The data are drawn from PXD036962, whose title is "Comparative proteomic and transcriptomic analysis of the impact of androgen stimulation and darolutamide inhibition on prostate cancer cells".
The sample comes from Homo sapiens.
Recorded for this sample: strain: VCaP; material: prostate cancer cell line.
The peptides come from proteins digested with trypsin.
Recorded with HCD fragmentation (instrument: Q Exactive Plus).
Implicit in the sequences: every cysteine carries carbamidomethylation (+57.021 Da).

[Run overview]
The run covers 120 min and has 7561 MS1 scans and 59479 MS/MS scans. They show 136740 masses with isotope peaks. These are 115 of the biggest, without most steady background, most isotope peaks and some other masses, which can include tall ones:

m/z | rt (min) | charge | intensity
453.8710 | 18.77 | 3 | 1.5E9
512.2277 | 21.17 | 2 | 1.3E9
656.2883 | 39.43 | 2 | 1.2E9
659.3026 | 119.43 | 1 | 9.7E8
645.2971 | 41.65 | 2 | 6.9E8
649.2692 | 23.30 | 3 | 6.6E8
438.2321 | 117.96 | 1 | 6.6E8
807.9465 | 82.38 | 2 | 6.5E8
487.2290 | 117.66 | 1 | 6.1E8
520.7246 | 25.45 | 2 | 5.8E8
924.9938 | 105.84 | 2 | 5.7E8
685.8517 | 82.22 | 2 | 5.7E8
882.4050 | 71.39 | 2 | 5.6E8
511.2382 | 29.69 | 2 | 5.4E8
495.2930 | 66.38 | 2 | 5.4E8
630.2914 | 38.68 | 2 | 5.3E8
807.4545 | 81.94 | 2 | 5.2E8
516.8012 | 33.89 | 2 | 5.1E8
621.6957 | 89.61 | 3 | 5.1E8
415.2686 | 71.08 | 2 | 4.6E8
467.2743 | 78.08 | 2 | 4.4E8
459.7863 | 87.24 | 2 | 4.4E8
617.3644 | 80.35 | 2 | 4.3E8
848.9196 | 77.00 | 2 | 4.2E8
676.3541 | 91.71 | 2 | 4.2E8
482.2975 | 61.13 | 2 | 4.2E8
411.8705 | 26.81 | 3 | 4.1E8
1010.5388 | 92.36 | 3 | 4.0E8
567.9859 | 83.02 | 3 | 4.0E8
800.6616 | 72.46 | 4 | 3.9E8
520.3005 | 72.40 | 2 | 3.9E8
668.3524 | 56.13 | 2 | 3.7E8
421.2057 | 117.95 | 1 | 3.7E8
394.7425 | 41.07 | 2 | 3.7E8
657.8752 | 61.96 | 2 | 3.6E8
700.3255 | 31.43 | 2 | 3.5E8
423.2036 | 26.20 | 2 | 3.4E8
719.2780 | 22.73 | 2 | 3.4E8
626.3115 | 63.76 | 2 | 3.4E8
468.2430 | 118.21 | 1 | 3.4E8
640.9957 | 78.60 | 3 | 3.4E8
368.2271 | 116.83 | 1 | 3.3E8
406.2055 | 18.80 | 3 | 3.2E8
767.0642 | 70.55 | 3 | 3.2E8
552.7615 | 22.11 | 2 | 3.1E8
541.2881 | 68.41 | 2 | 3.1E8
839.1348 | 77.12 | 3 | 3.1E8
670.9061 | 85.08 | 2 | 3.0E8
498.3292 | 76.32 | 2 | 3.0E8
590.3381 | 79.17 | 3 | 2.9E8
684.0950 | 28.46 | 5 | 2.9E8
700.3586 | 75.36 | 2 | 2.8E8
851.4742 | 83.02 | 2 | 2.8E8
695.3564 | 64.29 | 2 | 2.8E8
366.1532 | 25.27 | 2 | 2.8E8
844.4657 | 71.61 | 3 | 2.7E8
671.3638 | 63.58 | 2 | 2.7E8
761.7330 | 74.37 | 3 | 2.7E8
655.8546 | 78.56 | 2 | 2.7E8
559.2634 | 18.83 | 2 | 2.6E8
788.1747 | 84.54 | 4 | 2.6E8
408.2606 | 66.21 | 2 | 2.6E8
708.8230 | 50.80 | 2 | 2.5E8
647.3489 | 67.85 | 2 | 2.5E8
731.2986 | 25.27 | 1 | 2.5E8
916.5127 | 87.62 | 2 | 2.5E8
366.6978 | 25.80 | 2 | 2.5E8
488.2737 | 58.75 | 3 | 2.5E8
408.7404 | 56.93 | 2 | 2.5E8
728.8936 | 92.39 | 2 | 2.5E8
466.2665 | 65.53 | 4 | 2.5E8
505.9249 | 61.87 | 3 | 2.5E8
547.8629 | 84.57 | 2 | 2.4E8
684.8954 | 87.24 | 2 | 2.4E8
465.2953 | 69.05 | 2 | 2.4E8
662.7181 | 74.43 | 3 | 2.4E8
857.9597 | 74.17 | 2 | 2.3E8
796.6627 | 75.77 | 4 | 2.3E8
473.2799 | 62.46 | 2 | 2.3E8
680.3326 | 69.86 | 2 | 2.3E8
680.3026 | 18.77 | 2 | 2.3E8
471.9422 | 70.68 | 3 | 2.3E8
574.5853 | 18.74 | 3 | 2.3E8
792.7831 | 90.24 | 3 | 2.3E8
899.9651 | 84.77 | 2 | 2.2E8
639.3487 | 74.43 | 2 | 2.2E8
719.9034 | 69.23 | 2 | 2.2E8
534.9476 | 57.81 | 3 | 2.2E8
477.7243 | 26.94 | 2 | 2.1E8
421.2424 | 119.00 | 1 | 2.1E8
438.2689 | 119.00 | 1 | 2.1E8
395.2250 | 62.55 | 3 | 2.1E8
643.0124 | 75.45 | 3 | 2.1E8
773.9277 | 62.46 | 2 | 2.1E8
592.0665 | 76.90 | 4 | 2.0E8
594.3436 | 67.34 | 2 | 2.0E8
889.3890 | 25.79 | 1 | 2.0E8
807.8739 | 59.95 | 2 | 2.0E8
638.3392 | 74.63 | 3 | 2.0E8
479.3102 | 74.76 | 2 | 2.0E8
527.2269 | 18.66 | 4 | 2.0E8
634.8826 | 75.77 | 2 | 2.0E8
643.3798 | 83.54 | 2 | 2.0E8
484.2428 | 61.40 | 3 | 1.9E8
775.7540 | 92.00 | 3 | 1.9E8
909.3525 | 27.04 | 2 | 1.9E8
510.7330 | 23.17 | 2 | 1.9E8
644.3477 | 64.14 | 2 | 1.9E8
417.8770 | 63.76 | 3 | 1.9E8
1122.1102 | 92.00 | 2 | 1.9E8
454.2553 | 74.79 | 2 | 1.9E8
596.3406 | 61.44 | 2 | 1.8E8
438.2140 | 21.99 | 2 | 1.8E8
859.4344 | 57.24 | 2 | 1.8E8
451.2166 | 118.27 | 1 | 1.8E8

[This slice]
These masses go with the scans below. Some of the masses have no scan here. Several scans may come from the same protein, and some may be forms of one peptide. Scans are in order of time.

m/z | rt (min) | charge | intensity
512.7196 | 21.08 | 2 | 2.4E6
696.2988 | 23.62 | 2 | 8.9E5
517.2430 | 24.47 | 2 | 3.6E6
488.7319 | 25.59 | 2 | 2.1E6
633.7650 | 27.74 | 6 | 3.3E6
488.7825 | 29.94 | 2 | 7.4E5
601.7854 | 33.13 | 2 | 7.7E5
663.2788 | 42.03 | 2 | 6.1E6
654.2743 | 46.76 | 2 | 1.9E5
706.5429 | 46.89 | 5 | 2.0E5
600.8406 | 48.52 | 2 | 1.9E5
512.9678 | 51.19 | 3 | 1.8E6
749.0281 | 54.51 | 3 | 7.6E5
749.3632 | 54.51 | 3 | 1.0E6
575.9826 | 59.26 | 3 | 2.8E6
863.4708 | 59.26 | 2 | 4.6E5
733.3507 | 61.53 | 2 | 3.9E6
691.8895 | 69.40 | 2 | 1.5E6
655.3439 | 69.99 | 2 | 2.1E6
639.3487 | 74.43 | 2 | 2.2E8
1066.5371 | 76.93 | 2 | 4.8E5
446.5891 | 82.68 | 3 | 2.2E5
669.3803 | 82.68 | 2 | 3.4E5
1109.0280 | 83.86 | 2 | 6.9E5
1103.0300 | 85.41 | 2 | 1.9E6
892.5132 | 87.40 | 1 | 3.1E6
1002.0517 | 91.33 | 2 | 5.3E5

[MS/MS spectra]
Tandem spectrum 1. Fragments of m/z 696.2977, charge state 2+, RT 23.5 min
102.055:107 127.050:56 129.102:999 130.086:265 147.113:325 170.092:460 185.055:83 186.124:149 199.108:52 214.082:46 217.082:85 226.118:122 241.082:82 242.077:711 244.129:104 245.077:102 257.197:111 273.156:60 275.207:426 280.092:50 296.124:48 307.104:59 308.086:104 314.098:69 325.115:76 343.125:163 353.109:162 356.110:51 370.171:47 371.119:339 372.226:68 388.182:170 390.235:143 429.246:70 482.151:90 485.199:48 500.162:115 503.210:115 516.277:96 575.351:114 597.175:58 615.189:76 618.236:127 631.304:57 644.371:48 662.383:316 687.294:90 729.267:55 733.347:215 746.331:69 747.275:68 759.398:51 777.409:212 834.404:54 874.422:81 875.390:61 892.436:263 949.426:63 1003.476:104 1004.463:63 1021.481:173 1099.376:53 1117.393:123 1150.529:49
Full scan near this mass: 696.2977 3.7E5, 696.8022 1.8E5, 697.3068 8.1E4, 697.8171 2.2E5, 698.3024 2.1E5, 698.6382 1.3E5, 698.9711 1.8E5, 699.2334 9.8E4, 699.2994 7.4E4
Marked peaks: 733.35 y7; 834.40 y8 +T; 949.43 y9 +D; 245.08 b2 +ED; 102.06 a1; 217.08 a2; 687.29 parent-18^2
Plausible peptides: {"EDPTDTPATDSSR": "70%", "other": "30%"}

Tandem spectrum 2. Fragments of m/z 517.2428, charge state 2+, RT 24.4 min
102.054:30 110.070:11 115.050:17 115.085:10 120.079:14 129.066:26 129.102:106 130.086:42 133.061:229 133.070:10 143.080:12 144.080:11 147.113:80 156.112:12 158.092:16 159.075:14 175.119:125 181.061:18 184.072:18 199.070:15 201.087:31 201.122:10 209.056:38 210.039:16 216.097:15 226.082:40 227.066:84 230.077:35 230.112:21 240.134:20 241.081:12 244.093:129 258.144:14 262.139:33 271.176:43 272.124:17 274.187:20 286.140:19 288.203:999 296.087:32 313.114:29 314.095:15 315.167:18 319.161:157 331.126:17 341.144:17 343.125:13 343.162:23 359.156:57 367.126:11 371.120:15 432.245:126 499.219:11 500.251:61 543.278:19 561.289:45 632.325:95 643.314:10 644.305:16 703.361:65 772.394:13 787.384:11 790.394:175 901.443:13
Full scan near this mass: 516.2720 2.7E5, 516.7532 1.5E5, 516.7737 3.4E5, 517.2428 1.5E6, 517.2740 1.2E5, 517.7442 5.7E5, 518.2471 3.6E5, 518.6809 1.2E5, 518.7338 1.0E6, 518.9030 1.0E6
Marked peaks: 147.11 y1 +K; 262.14 y2 +D; 319.16 y3 +G; 432.25 y4 +I; 561.29 y5 +E; 632.33 y6 +A; 703.36 y7 +A; 790.39 y8 +S; 244.09 b2 +DQ; 331.13 b3 +S; 129.10 y1-18; 130.09 y1-17; 543.28 y5-18; 226.08 b2-18; 227.07 b2-17; 313.11 b3-18; 314.10 b3-17; 216.10 a2; 230.11 internal SAA; 272.12 internal AAE; 286.14 internal IGD; 359.16 internal SAAE; 102.05 imm E
Plausible peptides: {"DQSAAEIGDK": "99%"}

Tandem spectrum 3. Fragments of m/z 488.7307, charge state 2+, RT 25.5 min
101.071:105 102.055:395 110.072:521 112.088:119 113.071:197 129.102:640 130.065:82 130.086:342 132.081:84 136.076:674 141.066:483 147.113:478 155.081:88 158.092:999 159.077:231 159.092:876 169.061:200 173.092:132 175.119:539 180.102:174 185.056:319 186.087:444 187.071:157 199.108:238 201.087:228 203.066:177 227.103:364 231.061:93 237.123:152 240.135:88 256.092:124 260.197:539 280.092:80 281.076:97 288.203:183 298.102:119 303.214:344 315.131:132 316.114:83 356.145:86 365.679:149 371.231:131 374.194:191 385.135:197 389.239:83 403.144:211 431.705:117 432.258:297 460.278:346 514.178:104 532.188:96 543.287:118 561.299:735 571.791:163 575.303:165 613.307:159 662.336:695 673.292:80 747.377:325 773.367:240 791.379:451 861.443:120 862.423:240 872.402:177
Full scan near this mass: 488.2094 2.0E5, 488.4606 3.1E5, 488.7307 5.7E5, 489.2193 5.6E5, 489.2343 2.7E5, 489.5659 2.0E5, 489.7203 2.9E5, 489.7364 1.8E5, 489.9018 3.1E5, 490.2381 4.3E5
Marked peaks: 147.11 y1 +K; 260.20 y2 +L; 861.44 y7; 187.07 b2 +DA; 129.10 y1-18; 130.09 y1-17; 773.37 y6-17; 169.06 b2-18; 159.08 a2; 110.07 imm H
Plausible peptides: {"DAFMDHLK": "30%", "EANDM[+15.9949]PKR": "15%", "other": "55%"}
The fragments do not clearly separate these candidates.

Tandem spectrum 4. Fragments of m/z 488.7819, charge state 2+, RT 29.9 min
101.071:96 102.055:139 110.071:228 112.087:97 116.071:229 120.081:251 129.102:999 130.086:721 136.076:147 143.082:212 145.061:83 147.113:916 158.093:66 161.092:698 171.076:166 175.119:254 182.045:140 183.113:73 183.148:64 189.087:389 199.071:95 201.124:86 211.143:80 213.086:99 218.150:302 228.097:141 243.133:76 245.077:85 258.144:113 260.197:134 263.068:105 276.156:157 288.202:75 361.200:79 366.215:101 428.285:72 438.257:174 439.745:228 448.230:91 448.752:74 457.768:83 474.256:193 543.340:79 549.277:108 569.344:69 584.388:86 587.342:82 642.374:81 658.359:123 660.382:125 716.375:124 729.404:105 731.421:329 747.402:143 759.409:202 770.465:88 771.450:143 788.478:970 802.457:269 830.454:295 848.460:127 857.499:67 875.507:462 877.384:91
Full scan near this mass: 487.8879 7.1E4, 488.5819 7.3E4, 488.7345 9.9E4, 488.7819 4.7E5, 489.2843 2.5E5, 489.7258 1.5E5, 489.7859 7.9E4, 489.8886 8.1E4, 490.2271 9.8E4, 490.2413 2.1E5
Marked peaks: 147.11 y1 +K; 218.15 y2 +A; 428.29 y4 +PI; 584.39 y5 +R; 788.48 y7 +GF; 875.51 y8 +S; 438.26 y8^2; 189.09 b2 +TS; 549.28 b5 +GFR; 759.41 b7 +PI; 830.45 b8 +A; 129.10 y1-18; 130.09 y1-17; 201.12 y2-17; 771.45 y7-17; 857.50 y8-18; 171.08 b2-18; 228.10 b3-18; 161.09 a2; 731.42 a7; 802.46 a8; 145.06 internal SG; 183.15 internal PI-28; 211.14 internal PI; 361.20 internal GFR; 448.23 internal SGFR; 112.09 imm R-17; 120.08 imm F
Plausible peptides: {"TSGFRPIAK": "99%"}

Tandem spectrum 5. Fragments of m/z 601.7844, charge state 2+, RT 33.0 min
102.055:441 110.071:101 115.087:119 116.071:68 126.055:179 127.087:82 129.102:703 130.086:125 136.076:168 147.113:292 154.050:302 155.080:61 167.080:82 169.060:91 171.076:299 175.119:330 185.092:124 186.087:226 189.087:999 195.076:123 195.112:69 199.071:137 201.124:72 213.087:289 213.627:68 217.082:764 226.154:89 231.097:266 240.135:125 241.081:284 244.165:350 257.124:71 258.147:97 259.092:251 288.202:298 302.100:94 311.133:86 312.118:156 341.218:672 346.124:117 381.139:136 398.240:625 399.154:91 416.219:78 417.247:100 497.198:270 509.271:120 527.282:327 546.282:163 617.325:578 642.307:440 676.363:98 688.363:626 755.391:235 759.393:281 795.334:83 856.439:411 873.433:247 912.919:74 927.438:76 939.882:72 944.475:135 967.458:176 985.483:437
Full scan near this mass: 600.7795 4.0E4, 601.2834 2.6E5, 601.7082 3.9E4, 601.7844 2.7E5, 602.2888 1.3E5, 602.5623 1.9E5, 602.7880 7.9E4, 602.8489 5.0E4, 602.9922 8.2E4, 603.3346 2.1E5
Marked peaks: 175.12 y1 +R; 288.20 y2 +I; 417.25 y3 +E; 546.28 y4 +E; 617.33 y5 +A; 688.36 y6 +A; 759.39 y7 +A; 873.43 y8 +N; 944.48 y9 +A; 259.09 b2 +EE; 927.44 y9-17; 241.08 b2-18; 312.12 b3-18; 497.20 b5-18; 102.06 a1; 231.10 a2; 257.12 internal ANA
Plausible peptides: {"EEANAAAEEIR": "99%"}
Probable co-eluting peptide: SEETLDEGPPK, charge 2, m/z 601.28; its peaks: 147.11 y1; 217.08 b2; 244.17 y2; 341.22 y3; 346.12 b3; 398.24 y4; 527.28 y5; 642.31 y6; 755.39 y7; 856.44 y8; 985.48 y9

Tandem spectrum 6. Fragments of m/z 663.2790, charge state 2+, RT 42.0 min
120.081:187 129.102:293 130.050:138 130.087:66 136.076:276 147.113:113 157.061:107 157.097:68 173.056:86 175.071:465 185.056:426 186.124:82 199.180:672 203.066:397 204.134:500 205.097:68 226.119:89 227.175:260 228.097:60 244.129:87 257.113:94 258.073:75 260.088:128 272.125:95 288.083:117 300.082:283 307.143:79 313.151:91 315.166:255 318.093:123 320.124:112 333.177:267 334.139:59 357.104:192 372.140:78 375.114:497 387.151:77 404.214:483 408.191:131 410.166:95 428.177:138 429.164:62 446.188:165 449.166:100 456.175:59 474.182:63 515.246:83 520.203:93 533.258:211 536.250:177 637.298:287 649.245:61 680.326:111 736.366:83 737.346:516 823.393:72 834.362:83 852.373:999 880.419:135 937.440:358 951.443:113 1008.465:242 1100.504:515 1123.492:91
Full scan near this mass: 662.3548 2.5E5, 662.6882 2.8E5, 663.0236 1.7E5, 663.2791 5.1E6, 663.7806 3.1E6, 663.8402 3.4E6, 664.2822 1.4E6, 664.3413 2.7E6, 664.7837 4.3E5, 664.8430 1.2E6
Marked peaks: 147.11 y1 +K; 204.13 y2 +G; 333.18 y3 +E; 404.21 y4 +A; 533.26 y5 +E; 680.33 y6 +F; 737.35 y7 +G; 852.37 y8 +D; 951.44 y9 +V; 1008.47 y10 +G; 1123.49 y11 +D; 203.07 b2 +DS; 318.09 b3 +D; 375.11 b4 +G; 474.18 b5 +V; 129.10 y1-18; 130.09 y1-17; 186.12 y2-18; 315.17 y3-18; 515.25 y5-18; 834.36 y8-18; 185.06 b2-18; 300.08 b3-18; 357.10 b4-18; 456.18 b5-18; 175.07 a2; 446.19 a5; 157.10 internal GV; 173.06 internal DG; 205.10 internal GF; 260.09 internal SDG; 272.13 internal DGV; 320.12 internal DGF; 334.14 internal GFE; 387.15 internal DGVD; 449.17 internal DGFE; 120.08 imm F
Plausible peptides: {"DSDGVDGFEAEGK": "99%"}
Probable co-eluting peptide: IIYGGSVTGATCK, charge 2, m/z 663.84; its peaks: 227.18 b2; 307.14 y2; 408.19 y3; 536.25 y5; 637.30 y6; 736.37 y7; 823.39 y8; 880.42 y9; 937.44 y10; 1100.50 y11

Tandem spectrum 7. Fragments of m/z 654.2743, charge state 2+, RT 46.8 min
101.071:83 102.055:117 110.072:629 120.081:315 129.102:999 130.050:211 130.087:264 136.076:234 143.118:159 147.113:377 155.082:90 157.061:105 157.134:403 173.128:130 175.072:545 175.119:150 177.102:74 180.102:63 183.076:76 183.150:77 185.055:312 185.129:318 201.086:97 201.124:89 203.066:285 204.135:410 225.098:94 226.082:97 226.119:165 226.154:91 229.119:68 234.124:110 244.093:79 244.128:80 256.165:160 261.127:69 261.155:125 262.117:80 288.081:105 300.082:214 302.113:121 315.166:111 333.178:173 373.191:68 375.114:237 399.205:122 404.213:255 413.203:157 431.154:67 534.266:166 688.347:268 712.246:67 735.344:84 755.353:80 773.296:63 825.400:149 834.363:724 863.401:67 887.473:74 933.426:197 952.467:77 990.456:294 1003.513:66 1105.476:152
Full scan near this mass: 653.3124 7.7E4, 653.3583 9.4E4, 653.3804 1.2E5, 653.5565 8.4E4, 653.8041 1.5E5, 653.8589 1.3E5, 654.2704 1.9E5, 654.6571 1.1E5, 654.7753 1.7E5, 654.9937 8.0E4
Against scan 6, the neutral mass is about 18.01 Da lighter. The peaks in common include scan 6's b2, b4, y1, y2, y3 and y4. Moved by the same mass: scan 6's y8 to 834.36, y9 to 933.43, y10 to 990.46, y11 to 1105.48.
Marked peaks: 147.11 y1 +K; 204.14 y2 +G; 333.18 y3 +E; 404.21 y4 +A; 834.36 y8; 933.43 y9 +V; 990.46 y10 +G; 1105.48 y11 +D; 203.07 b2 +DS; 375.11 b4 +DG; 129.10 y1-18; 130.09 y1-17; 315.17 y3-18; 185.06 b2-18; 300.08 b3-18; 175.07 a2; 183.08 internal EA-18; 201.09 internal EA; 302.11 internal D[-18.0106]GF; 431.15 internal D[-18.0106]GFE; 102.06 imm E; 120.08 imm F
Plausible peptides: {"DSDGVD[-18.0106]GFEAEGK": "70%", "DSDGVDGFE[-18.0106]AEGK": "15%", "other": "15%"}
Localization is not certain.

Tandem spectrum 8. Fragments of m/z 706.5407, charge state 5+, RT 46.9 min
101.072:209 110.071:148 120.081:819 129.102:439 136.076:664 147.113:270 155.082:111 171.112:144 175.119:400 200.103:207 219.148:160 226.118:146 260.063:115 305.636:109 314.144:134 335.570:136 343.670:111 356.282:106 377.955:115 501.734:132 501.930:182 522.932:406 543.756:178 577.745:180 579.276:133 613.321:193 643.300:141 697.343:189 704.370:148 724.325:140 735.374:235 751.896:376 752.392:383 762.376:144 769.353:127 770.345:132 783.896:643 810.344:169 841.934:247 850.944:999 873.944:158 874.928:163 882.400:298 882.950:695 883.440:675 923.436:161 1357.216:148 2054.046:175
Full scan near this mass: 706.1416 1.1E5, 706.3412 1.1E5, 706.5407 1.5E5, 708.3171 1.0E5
Marked peaks: 175.12 y1 +R; 613.32 y10^2; 735.37 y12^2 +PM[+15.9949]; 783.90 y13^2 +P; 522.93 y13^3; 882.95 y15^2 +PT; 724.33 b8; 882.40 b10 +SA; 543.76 b12^2 +FG; 579.28 b13^2 +A; 643.30 b15^2 +AG; 751.90 y13-64^2; 850.94 y15-64^2; 873.94 y15-18^2; 200.10 internal AQ; 226.12 internal QP; 314.14 internal GGAQ; 101.07 imm Q; 110.07 imm H; 120.08 imm F; 136.08 imm Y; 752.39 y13-64^2 13C
Plausible peptides: {"LSSAHNGGSAFGAAGYGGAQPTPPM[+15.9949]PTRPVSFHER via the M+3 peak": "85%", "other": "15%"}

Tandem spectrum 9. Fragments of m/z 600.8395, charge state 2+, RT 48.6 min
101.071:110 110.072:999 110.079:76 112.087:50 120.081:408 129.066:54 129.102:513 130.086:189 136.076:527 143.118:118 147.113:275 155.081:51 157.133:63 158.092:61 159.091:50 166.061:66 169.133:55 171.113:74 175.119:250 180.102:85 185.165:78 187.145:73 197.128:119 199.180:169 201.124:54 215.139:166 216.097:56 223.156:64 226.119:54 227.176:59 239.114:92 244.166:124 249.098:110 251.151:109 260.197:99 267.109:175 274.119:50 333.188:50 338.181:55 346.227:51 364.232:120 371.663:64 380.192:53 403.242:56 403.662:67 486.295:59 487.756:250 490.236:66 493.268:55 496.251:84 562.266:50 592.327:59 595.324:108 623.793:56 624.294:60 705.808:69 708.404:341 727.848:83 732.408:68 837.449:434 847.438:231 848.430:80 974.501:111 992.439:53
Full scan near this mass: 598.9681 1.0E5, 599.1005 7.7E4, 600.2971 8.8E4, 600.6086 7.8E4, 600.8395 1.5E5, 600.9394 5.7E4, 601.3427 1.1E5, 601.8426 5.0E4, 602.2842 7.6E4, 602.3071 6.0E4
Marked peaks: 175.12 y1 +R; 333.19 y3 +AS; 496.25 y4 +Y; 595.32 y5 +V; 708.40 y6 +L; 837.45 y7 +E; 974.50 y8 +H; 487.76 y8^2; 227.18 b2 +LL; 364.23 b3 +H; 158.09 y1-17; 346.23 b3-18; 199.18 a2; 592.33 parent-17^2; 223.16 internal LH-28; 239.11 internal HE-28; 249.10 internal HE-18; 251.15 internal LH; 267.11 internal HE; 380.19 internal LHE; 110.07 imm H; 112.09 imm R-17; 136.08 imm Y
Plausible peptides: {"LLHELVYASR": "99%"}

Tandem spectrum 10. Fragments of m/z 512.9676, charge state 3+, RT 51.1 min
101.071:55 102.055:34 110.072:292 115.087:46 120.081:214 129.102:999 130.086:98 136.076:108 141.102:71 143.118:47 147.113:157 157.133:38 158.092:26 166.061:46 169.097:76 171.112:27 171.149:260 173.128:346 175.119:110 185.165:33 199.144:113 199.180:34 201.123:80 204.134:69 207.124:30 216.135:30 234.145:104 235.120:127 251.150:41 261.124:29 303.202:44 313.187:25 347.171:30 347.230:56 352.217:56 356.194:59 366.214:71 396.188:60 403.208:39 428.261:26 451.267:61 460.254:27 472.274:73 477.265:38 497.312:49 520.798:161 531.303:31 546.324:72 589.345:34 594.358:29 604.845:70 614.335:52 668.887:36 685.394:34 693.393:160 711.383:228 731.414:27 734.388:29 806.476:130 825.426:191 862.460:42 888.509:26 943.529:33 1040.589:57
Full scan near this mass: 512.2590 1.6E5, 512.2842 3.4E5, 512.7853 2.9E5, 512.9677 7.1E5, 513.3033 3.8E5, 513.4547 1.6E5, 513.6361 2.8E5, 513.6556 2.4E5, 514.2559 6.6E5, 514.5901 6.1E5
Marked peaks: 147.11 y1 +K; 234.15 y2 +S; 347.23 y3 +L; 546.32 y5 +AQ; 693.39 y6 +F; 806.48 y7 +L; 943.53 y8 +H; 472.27 y8^2; 1040.59 y9 +P; 520.80 y9^2; 604.85 y11^2 +PA; 668.89 y12^2 +K; 201.12 b2 +SL; 497.31 b5 +KPA; 594.36 b6 +P; 731.41 b7 +H; 366.21 b7^2; 129.10 y1-18; 130.09 y1-17; 216.14 y2-18; 173.13 a2; 313.19 internal AQL; 347.17 internal FAQ; 403.21 internal PAPH; 460.25 internal LFAQ; 101.07 imm Q; 110.07 imm H; 120.08 imm F
Plausible peptides: {"SLKPAPHLFAQLSK": "99%"}

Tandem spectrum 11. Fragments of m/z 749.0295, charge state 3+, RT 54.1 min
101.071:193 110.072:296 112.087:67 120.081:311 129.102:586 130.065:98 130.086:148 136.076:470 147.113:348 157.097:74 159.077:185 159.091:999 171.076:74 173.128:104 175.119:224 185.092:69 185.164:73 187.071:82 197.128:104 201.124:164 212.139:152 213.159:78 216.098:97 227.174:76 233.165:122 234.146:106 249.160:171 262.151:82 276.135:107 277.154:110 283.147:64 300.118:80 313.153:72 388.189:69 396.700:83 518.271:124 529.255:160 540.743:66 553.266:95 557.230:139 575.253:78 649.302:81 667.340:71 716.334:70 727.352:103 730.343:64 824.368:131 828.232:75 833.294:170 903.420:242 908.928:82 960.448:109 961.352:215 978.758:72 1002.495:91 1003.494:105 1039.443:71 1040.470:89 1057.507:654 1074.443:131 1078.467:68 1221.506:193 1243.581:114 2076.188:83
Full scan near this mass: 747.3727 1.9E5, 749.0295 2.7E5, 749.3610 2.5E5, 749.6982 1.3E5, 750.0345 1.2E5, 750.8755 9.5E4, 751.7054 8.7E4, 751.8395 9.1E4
Marked peaks: 147.11 y1 +K; 234.15 y2 +S; 518.27 y4 +HF; 960.45 y8; 1057.51 y9 +P; 529.26 y9^2; 1243.58 y10 +W; 276.14 b2 +M[+15.9949]K; 575.25 b5 +PSD; 388.19 b7^2 +LS; 903.42 b8 +Q; 1002.50 b9 +V; 129.10 y1-18; 130.09 y1-17; 1040.47 y9-17; 727.35 y12-17^2; 212.14 b2-64; 557.23 b5-18; 157.10 internal PS-28; 173.13 internal LS-28; 185.09 internal PS; 201.12 internal LS; 216.10 internal SQ; 300.12 internal PSD; 101.07 imm Q; 110.07 imm H; 120.08 imm F; 159.09 imm W; 1003.49 b9 13C
Plausible peptides: {"M[+15.9949]KPSDLSQVWPEANQHFSK": "99%"}

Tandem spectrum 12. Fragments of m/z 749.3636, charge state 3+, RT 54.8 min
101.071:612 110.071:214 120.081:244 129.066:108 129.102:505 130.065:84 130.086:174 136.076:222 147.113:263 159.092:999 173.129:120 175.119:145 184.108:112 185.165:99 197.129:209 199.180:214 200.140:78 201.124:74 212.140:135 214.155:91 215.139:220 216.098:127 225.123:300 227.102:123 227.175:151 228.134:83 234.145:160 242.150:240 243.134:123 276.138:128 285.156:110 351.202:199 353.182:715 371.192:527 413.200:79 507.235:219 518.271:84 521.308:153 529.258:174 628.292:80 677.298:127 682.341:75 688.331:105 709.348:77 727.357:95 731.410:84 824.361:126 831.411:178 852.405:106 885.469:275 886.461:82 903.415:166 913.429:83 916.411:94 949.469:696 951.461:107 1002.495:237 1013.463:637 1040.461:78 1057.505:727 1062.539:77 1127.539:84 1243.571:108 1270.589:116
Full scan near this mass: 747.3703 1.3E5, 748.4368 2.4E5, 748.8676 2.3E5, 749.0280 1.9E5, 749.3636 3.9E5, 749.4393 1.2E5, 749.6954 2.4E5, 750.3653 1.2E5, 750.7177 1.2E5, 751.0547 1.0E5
Marked peaks: 147.11 y1 +K; 234.15 y2 +S; 518.27 y4 +HF; 831.41 y7 +ANQ; 1057.51 y9 +PE; 529.26 y9^2; 276.14 b2 +M[+15.9949]K; 688.33 b6; 903.42 b8 +SQ; 1002.50 b9 +V; 129.10 y1-18; 130.09 y1-17; 212.14 b2-64; 413.20 internal PSDL; 628.29 internal PSDLSQ; 677.30 internal PEANQH; 101.07 imm Q; 110.07 imm H; 120.08 imm F; 159.09 imm W
Plausible peptides: {"M[+15.9949]KPSDLSQVWPEANQHFSK via the M+1 peak": "99%"}

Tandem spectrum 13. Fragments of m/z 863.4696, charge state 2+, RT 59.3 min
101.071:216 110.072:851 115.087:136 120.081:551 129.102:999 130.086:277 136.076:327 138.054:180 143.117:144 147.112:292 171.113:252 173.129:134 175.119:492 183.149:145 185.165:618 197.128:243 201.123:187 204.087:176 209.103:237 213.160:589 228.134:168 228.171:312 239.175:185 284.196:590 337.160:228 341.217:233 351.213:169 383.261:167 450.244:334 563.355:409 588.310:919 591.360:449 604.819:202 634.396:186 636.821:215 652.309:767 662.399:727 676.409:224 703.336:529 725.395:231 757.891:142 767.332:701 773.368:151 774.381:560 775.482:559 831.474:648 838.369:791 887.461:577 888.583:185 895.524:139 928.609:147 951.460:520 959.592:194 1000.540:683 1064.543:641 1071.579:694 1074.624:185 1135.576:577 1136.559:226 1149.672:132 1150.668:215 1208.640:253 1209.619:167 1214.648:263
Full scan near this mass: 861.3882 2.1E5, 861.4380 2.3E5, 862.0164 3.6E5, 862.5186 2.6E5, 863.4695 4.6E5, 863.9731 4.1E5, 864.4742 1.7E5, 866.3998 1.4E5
Marked peaks: 175.12 y1 +R; 652.31 y6; 767.33 y7 +N[+0.9840]; 838.37 y8 +A; 951.46 y9 +L; 1064.54 y10 +L; 1135.58 y11 +A; 636.82 y12^2 +H; 213.16 b2 +VL; 383.26 b4 +LG; 591.36 b6 +AH; 662.40 b7 +A; 775.48 b8 +L; 959.59 b10 +LA; 1074.62 b11 +N[+0.9840]; 588.31 y6-64; 703.34 y7-64; 887.46 y9-64; 1000.54 y10-64; 1071.58 y11-64; 1208.64 y12-64; 604.82 y12-64^2; 185.17 a2; 831.47 parent-64^2; 284.20 internal LLG; 337.16 internal GAHA; 110.07 imm H
Plausible peptides: {"VLLGAHALLAN[+0.9840]GSVM[+15.9949]SR": "99%"}

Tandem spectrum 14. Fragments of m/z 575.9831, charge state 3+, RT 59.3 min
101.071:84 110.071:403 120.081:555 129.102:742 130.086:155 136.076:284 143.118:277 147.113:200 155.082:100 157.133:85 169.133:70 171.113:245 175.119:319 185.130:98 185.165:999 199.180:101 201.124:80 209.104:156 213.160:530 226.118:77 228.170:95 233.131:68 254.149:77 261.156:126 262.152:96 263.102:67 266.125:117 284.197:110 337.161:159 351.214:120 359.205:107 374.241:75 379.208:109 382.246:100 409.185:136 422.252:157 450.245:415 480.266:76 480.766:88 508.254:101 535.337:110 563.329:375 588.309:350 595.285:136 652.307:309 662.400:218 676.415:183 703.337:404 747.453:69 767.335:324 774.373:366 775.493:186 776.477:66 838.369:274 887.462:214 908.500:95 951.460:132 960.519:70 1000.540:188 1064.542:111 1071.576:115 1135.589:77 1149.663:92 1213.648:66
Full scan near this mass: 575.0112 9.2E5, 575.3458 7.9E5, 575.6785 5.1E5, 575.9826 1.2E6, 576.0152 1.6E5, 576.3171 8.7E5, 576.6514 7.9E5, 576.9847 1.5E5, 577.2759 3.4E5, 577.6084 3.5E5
The same neutral mass as scan 13, at another charge and at about the same time. Shared peaks include scan 13's b8, y1, y6, y7, y8, y9, y10 and y11.
Marked peaks: 175.12 y1 +R; 262.15 y2 +S; 409.19 y3 +M[+15.9949]; 508.25 y4 +V; 595.29 y5 +S; 652.31 y6 +G; 767.34 y7 +N[+0.9840]; 838.37 y8 +A; 951.46 y9 +L; 1064.54 y10 +L; 1135.59 y11 +A; 213.16 b2 +VL; 662.40 b7; 775.49 b8 +L; 588.31 y6-64; 703.34 y7-64; 774.37 y8-64; 887.46 y9-64; 1000.54 y10-64; 1071.58 y11-64; 185.17 a2; 266.13 internal GAH; 284.20 internal LLG; 337.16 internal GAHA; 379.21 internal LGAH; 110.07 imm H
Plausible peptides: {"VLLGAHALLAN[+0.9840]GSVM[+15.9949]SR": "99%"}

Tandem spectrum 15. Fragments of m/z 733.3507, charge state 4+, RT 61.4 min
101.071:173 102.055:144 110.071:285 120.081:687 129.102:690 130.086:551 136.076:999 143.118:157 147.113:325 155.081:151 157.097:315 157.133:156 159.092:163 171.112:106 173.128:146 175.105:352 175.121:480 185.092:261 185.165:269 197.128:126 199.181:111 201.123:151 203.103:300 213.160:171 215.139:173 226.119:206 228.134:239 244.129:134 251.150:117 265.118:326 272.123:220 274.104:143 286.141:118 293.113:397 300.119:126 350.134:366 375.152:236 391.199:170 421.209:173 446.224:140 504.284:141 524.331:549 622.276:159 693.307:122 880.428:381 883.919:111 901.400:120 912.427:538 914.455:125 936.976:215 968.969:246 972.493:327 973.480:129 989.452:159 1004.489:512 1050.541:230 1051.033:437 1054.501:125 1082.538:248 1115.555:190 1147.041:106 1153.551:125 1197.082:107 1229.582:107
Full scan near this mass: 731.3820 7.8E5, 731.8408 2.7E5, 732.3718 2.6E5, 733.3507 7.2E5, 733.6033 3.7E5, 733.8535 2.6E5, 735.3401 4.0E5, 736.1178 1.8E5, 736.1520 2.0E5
Marked peaks: none made
Plausible peptides: unknown

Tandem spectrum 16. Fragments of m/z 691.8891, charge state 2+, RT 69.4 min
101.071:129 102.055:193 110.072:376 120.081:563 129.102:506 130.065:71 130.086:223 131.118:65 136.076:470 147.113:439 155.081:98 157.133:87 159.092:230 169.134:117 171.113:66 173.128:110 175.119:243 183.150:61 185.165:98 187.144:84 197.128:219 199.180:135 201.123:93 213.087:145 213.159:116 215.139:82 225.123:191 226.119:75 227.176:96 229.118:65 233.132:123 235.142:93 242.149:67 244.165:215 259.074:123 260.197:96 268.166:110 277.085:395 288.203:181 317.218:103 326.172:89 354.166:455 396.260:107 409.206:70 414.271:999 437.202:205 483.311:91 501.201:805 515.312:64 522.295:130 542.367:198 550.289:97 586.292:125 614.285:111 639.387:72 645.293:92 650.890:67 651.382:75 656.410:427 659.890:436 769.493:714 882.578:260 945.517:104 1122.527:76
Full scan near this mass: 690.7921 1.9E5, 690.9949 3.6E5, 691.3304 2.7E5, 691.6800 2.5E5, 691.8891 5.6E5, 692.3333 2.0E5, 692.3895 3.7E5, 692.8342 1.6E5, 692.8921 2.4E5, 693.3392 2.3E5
Marked peaks: 147.11 y1 +K; 260.20 y2 +L; 317.22 y3 +G; 414.27 y4 +P; 542.37 y5 +K; 656.41 y6 +N; 769.49 y7 +L; 882.58 y8 +I; 515.31 y9^2 +M[+15.9949]; 225.12 b2 +[-17.0265]-QL; 354.17 b3 +E; 501.20 b4 +M[+15.9949]; 614.29 b5 +I; 129.10 y1-18; 130.09 y1-17; 396.26 y4-18; 639.39 y6-17; 483.31 y9-64^2; 437.20 b4-64; 550.29 b5-64; 197.13 a2; 326.17 a3; 586.29 a5; 659.89 parent-64^2; 155.08 internal PG; 171.11 internal GL; 199.18 internal IL-28; 227.18 internal IL; 259.07 internal EM[+15.9949]-18; 268.17 internal PGL; 277.09 internal EM[+15.9949]; 101.07 imm Q; 102.06 imm E
Plausible peptides: {"[-17.0265]-QLEM[+15.9949]ILNKPGLK": "99%"}

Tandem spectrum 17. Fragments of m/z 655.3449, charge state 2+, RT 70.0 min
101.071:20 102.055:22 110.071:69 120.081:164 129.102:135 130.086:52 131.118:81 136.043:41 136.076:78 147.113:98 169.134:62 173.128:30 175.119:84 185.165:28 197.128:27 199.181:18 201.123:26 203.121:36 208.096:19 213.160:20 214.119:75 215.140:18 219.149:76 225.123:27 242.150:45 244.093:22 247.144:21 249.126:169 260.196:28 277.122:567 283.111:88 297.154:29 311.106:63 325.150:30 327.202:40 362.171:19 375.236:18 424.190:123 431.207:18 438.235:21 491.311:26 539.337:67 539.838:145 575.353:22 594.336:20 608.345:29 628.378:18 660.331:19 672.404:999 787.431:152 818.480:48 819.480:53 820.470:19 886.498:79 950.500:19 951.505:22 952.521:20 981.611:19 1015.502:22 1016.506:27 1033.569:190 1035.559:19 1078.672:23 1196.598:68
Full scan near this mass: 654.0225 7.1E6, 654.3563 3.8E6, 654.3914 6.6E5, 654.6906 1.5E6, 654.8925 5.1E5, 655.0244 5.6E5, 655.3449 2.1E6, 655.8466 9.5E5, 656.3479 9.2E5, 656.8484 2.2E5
Marked peaks: 175.12 y1 +R; 375.24 y3 +TV; 575.35 y5 +SL; 672.40 y6 +P; 787.43 y7 +D; 886.50 y8 +V; 1033.57 y9 +F; 1196.60 y10 +M[+31.9898]; 277.12 b2 +IM[+31.9898]; 424.19 b3 +F; 249.13 a2; 173.13 internal SL-28; 197.13 internal LT-18; 201.12 internal SL; 215.14 internal LT; 219.15 internal FV-28; 247.14 internal FV; 283.11 internal M[+31.9898]F-28; 311.11 internal M[+31.9898]F; 362.17 internal FVD; 120.08 imm F
Plausible peptides: {"IM[+31.9898]FVDPSLTVR": "90%"}

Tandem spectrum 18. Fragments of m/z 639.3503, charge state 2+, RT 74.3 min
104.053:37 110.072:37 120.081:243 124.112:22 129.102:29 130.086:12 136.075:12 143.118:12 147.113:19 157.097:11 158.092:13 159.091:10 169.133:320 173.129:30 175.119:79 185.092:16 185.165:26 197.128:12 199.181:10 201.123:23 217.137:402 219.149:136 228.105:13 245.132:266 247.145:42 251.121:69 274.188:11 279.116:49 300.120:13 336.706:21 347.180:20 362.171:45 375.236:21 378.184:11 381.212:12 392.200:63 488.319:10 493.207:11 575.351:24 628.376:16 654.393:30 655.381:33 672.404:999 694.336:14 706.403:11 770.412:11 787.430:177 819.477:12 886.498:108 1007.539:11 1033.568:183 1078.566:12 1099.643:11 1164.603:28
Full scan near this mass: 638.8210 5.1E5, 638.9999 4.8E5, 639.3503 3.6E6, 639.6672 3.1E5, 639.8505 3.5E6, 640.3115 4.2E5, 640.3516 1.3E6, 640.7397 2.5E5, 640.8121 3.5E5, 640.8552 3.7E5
Compared with scan 17, this peptide measures about 31.99 Da lighter. The peaks in common include that scan's y1, y3, y5, y6, y7, y8 and y9. Moved by the same mass: that scan's b2 to 245.13, b3 to 392.20, y10 to 1164.60.
Marked peaks: 175.12 y1 +R; 274.19 y2 +V; 375.24 y3 +T; 488.32 y4 +L; 575.35 y5 +S; 672.40 y6 +P; 336.71 y6^2; 787.43 y7 +D; 886.50 y8 +V; 1033.57 y9 +F; 1164.60 y10 +M; 245.13 b2 +IM; 392.20 b3 +F; 158.09 y1-17; 654.39 y6-18; 655.38 y6-17; 217.14 a2; 157.10 internal PS-28; 173.13 internal SL-28; 185.09 internal PS; 201.12 internal SL; 219.15 internal FV-28; 247.15 internal FV; 251.12 internal MF-28; 279.12 internal MF; 300.12 internal DPS; 362.17 internal FVD; 378.18 internal MFV; 104.05 imm M; 120.08 imm F
Plausible peptides: {"IMFVDPSLTVR": "99%"}

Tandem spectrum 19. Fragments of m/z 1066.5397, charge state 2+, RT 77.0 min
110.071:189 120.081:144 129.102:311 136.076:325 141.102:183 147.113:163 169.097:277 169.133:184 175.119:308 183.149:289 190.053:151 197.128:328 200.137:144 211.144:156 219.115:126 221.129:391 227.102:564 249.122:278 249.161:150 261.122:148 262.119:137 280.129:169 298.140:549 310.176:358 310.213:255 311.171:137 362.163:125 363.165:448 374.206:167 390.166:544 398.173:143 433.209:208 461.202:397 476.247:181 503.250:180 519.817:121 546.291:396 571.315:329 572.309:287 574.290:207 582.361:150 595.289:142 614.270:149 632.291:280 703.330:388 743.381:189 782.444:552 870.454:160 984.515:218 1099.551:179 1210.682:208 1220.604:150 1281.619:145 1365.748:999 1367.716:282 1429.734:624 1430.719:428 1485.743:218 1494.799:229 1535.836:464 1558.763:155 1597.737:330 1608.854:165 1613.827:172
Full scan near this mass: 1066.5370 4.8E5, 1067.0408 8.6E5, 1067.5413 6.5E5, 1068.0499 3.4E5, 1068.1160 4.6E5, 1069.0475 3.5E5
Marked peaks: 175.12 y1 +R; 1429.73 y12; 1558.76 y13 +E; 169.10 b2 +AP; 298.14 b3 +E; 461.20 b4 +Y; 574.29 b5 +L; 703.33 b6 +E; 984.52 b9 +PLA; 1365.75 y12-64; 1494.80 y13-64; 280.13 b3-18; 141.10 a2; 433.21 a4; 546.29 a5; 390.17 internal PEY; 503.25 internal PEYL; 632.29 internal PEYLE; 136.08 imm Y
Plausible peptides: {"APEYLEPLATLQENM[+15.9949]QIR": "90%"}

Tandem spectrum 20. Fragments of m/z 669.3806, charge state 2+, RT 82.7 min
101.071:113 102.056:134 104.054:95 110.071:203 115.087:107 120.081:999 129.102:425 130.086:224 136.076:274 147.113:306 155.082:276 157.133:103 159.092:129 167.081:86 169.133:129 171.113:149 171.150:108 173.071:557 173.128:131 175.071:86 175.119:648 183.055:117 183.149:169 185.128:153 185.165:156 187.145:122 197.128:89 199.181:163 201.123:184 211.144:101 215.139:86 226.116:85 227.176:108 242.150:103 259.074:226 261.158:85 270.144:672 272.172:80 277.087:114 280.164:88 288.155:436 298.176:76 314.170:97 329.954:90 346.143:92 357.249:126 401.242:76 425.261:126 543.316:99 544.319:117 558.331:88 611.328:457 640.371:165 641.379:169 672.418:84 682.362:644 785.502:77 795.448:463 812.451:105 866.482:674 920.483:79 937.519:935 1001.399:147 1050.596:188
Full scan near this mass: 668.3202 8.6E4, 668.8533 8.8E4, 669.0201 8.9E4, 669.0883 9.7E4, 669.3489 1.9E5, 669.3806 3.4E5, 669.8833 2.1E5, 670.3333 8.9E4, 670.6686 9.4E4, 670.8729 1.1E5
Marked peaks: 175.12 y1 +R; 425.26 y3 +LH; 611.33 y5 +GE; 682.36 y6 +A; 795.45 y7 +I; 866.48 y8 +A; 937.52 y9 +A; 1050.60 y10 +L; 175.07 b2 +SS; 288.16 b3 +L; 401.24 b4 +L; 543.32 b6 +AA; 270.14 b3-18; 157.13 internal LA-28; 173.13 internal SL-28; 185.13 internal LA; 199.18 internal LL-28; 201.12 internal SL; 227.18 internal LL; 242.15 internal IAG; 102.06 imm E; 110.07 imm H
Plausible peptides: {"SSLLAAIAGELHR": "99%"}

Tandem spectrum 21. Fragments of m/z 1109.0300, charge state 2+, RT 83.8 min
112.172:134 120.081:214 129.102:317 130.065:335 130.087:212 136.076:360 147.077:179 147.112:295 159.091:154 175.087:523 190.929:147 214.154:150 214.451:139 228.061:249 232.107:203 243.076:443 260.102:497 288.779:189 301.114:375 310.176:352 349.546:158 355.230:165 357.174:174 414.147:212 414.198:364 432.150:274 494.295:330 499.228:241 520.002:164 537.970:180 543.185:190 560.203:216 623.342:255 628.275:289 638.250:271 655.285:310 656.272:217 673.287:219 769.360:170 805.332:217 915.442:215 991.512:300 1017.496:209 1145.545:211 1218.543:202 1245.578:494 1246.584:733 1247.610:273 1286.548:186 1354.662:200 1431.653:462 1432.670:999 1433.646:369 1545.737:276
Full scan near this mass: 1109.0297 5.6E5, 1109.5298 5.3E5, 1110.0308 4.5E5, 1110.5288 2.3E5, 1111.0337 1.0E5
Marked peaks: 147.11 y1 +K; 310.18 y2 +Y; 494.30 y4 +AL; 623.34 y5 +E; 915.44 y7 +YE; 1245.58 y10 +TQT; 1431.65 y11 +W; 260.10 b2 +GW[+15.9949]; 432.15 b4 +GD; 560.20 b5 +Q; 673.29 b6 +L; 129.10 y1-18; 130.09 y1-17; 414.15 b4-18; 543.19 b5-17; 655.29 b6-18; 656.27 b6-17; 769.36 b7-17; 232.11 a2; 301.11 internal GDQ; 355.23 internal QLI; 357.17 internal DQL; 414.20 internal GDQL; 136.08 imm Y; 159.09 imm W; 1246.58 y10 13C
Plausible peptides: {"GW[+15.9949]GDQLIWTQTYEEALYK": "75%", "other": "25%"}

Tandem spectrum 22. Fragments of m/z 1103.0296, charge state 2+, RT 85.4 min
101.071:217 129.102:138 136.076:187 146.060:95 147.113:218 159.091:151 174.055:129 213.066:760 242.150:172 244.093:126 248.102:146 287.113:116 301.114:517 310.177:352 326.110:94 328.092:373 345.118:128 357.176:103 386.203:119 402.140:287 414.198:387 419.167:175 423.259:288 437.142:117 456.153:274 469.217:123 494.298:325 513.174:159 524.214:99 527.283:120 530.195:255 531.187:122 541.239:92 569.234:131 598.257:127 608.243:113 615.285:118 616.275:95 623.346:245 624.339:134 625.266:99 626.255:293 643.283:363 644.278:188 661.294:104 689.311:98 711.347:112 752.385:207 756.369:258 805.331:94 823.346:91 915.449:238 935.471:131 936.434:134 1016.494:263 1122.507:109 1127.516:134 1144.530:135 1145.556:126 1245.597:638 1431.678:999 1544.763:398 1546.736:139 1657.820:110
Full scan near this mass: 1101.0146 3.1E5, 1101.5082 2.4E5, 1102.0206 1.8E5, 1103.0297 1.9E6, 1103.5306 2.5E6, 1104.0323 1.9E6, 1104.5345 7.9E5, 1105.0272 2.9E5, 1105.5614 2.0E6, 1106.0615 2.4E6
Marked peaks: 147.11 y1 +K; 310.18 y2 +Y; 423.26 y3 +L; 494.30 y4 +A; 623.35 y5 +E; 752.39 y6 +E; 915.45 y7 +Y; 1016.49 y8 +T; 1245.60 y10 +TQ; 1431.68 y11 +W; 1544.76 y12 +I; 248.10 b2 +GW[+3.9949]; 661.29 b6; 129.10 y1-18; 1127.52 y9-17; 287.11 b3-18; 402.14 b4-18; 530.20 b5-18; 531.19 b5-17; 643.28 b6-18; 644.28 b6-17; 756.37 b7-18; 242.15 internal QL; 244.09 internal DQ; 301.11 internal GDQ; 357.18 internal DQL; 414.20 internal GDQL; 101.07 imm Q; 136.08 imm Y; 159.09 imm W
Plausible peptides: {"GW[+3.9949]GDQLIWTQTYEEALYK": "90%"}

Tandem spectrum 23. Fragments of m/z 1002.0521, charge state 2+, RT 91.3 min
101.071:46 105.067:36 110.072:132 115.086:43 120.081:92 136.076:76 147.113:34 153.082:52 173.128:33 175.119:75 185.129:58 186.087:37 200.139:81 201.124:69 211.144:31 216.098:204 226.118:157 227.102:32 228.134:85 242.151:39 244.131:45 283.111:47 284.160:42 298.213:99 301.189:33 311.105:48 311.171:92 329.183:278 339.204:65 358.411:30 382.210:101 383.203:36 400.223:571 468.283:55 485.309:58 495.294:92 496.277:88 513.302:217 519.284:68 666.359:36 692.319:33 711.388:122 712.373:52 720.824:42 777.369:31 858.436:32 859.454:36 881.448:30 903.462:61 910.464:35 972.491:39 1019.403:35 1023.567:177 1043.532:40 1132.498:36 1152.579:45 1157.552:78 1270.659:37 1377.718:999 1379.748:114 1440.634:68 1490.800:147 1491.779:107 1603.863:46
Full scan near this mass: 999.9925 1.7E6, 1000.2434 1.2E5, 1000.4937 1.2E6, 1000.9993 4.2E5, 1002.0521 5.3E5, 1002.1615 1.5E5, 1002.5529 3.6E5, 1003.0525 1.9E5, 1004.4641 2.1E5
Marked peaks: 175.12 y1 +R; 519.28 y5; 666.36 y6 +F; 1023.57 y9 +PFL; 1377.72 y12 +PQE; 1490.80 y13 +I; 1603.86 y14 +I; 216.10 b2 +SQ; 329.18 b3 +L; 400.22 b4 +A; 513.30 b5 +I; 311.17 b3-18; 382.21 b4-18; 495.29 b5-18; 496.28 b5-17; 301.19 a3; 485.31 a5; 173.13 internal TV-28; 185.13 internal LA; 201.12 internal TV; 211.14 internal IP; 226.12 internal PQ; 227.10 internal EP; 242.15 internal QL; 298.21 internal LAI; 339.20 internal IPQ; 101.07 imm Q; 120.08 imm F
Plausible peptides: {"SQLAIIPQEPFLFSGTVR": "99%"}

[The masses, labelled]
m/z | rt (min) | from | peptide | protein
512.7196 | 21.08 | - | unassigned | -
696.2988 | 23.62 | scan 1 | EDPTDTPATDSSR (uncertain) | DCAF5, if the peptide is right
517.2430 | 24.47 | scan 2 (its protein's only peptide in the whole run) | DQSAAEIGDK | PLA2G7 (rests on one peptide)
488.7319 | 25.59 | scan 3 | DAFMDHLK (only a guess) | -
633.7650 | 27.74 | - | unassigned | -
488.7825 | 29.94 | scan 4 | TSGFRPIAK | PKP3
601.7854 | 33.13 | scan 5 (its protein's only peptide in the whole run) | EEANAAAEEIR | PUS3 (rests on one peptide)
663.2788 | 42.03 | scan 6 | DSDGVDGFEAEGK | ZFR
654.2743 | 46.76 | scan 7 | DSDGVD[-18.0106]GFEAEGK (site uncertain) | ZFR
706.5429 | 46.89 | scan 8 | LSSAHNGGSAFGAAGYGGAQPTPPM[+15.9949]PTRPVSFHER via the M+3 peak | PKP3
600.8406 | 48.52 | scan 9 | LLHELVYASR | TRAPPC9
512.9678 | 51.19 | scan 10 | SLKPAPHLFAQLSK | CNOT1
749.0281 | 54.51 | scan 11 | M[+15.9949]KPSDLSQVWPEANQHFSK | CNOT1
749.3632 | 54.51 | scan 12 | M[+15.9949]KPSDLSQVWPEANQHFSK via the M+1 peak | CNOT1
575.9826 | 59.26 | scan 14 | VLLGAHALLAN[+0.9840]GSVM[+15.9949]SR | EIF2B4
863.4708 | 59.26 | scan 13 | VLLGAHALLAN[+0.9840]GSVM[+15.9949]SR | EIF2B4
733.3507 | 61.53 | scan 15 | unassigned | -
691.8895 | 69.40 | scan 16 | [-17.0265]-QLEM[+15.9949]ILNKPGLK | AKR1C3 (or a close relative)
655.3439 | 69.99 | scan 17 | IM[+31.9898]FVDPSLTVR | AGR2 (or a close relative)
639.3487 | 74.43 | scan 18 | IMFVDPSLTVR | AGR2 (or a close relative)
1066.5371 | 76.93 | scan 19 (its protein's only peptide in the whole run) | APEYLEPLATLQENM[+15.9949]QIR | BRMS1L (rests on one peptide)
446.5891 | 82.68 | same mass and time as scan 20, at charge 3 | SSLLAAIAGELHR | ABCC10
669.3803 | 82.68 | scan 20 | SSLLAAIAGELHR | ABCC10
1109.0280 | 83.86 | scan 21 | GW[+15.9949]GDQLIWTQTYEEALYK (uncertain) | AGR2, if the peptide is right
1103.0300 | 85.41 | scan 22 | GW[+3.9949]GDQLIWTQTYEEALYK | AGR2
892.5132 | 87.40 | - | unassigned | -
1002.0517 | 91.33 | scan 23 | SQLAIIPQEPFLFSGTVR | ABCC10

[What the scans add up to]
- Scans 4 and 8: 2 peptides of Plakophilin-3 (PKP3, Q9Y446). These scans cover residues 103-111 and 133-167 of its 797 residues.
- Scans 10, 11 and 12: 2 peptides of CCR4-NOT transcription complex subunit 1 (CNOT1, A5YKK6). These scans cover residues 104-117 and 824-842 of its 2376 residues.
- Scans 17, 18 and 22: 2 peptides of Anterior gradient protein 2 homolog (AGR2, O95994). These scans cover residues 47-64 and 128-138 of its 175 residues. 1 of the peptides could also come from a close relative. Scan 21 may belong here too.
- Scans 20 and 23: 2 peptides of ATP-binding cassette sub-family C member 10 (ABCC10, Q5T3U5). These scans cover residues 640-652 and 1321-1338 of its 1492 residues.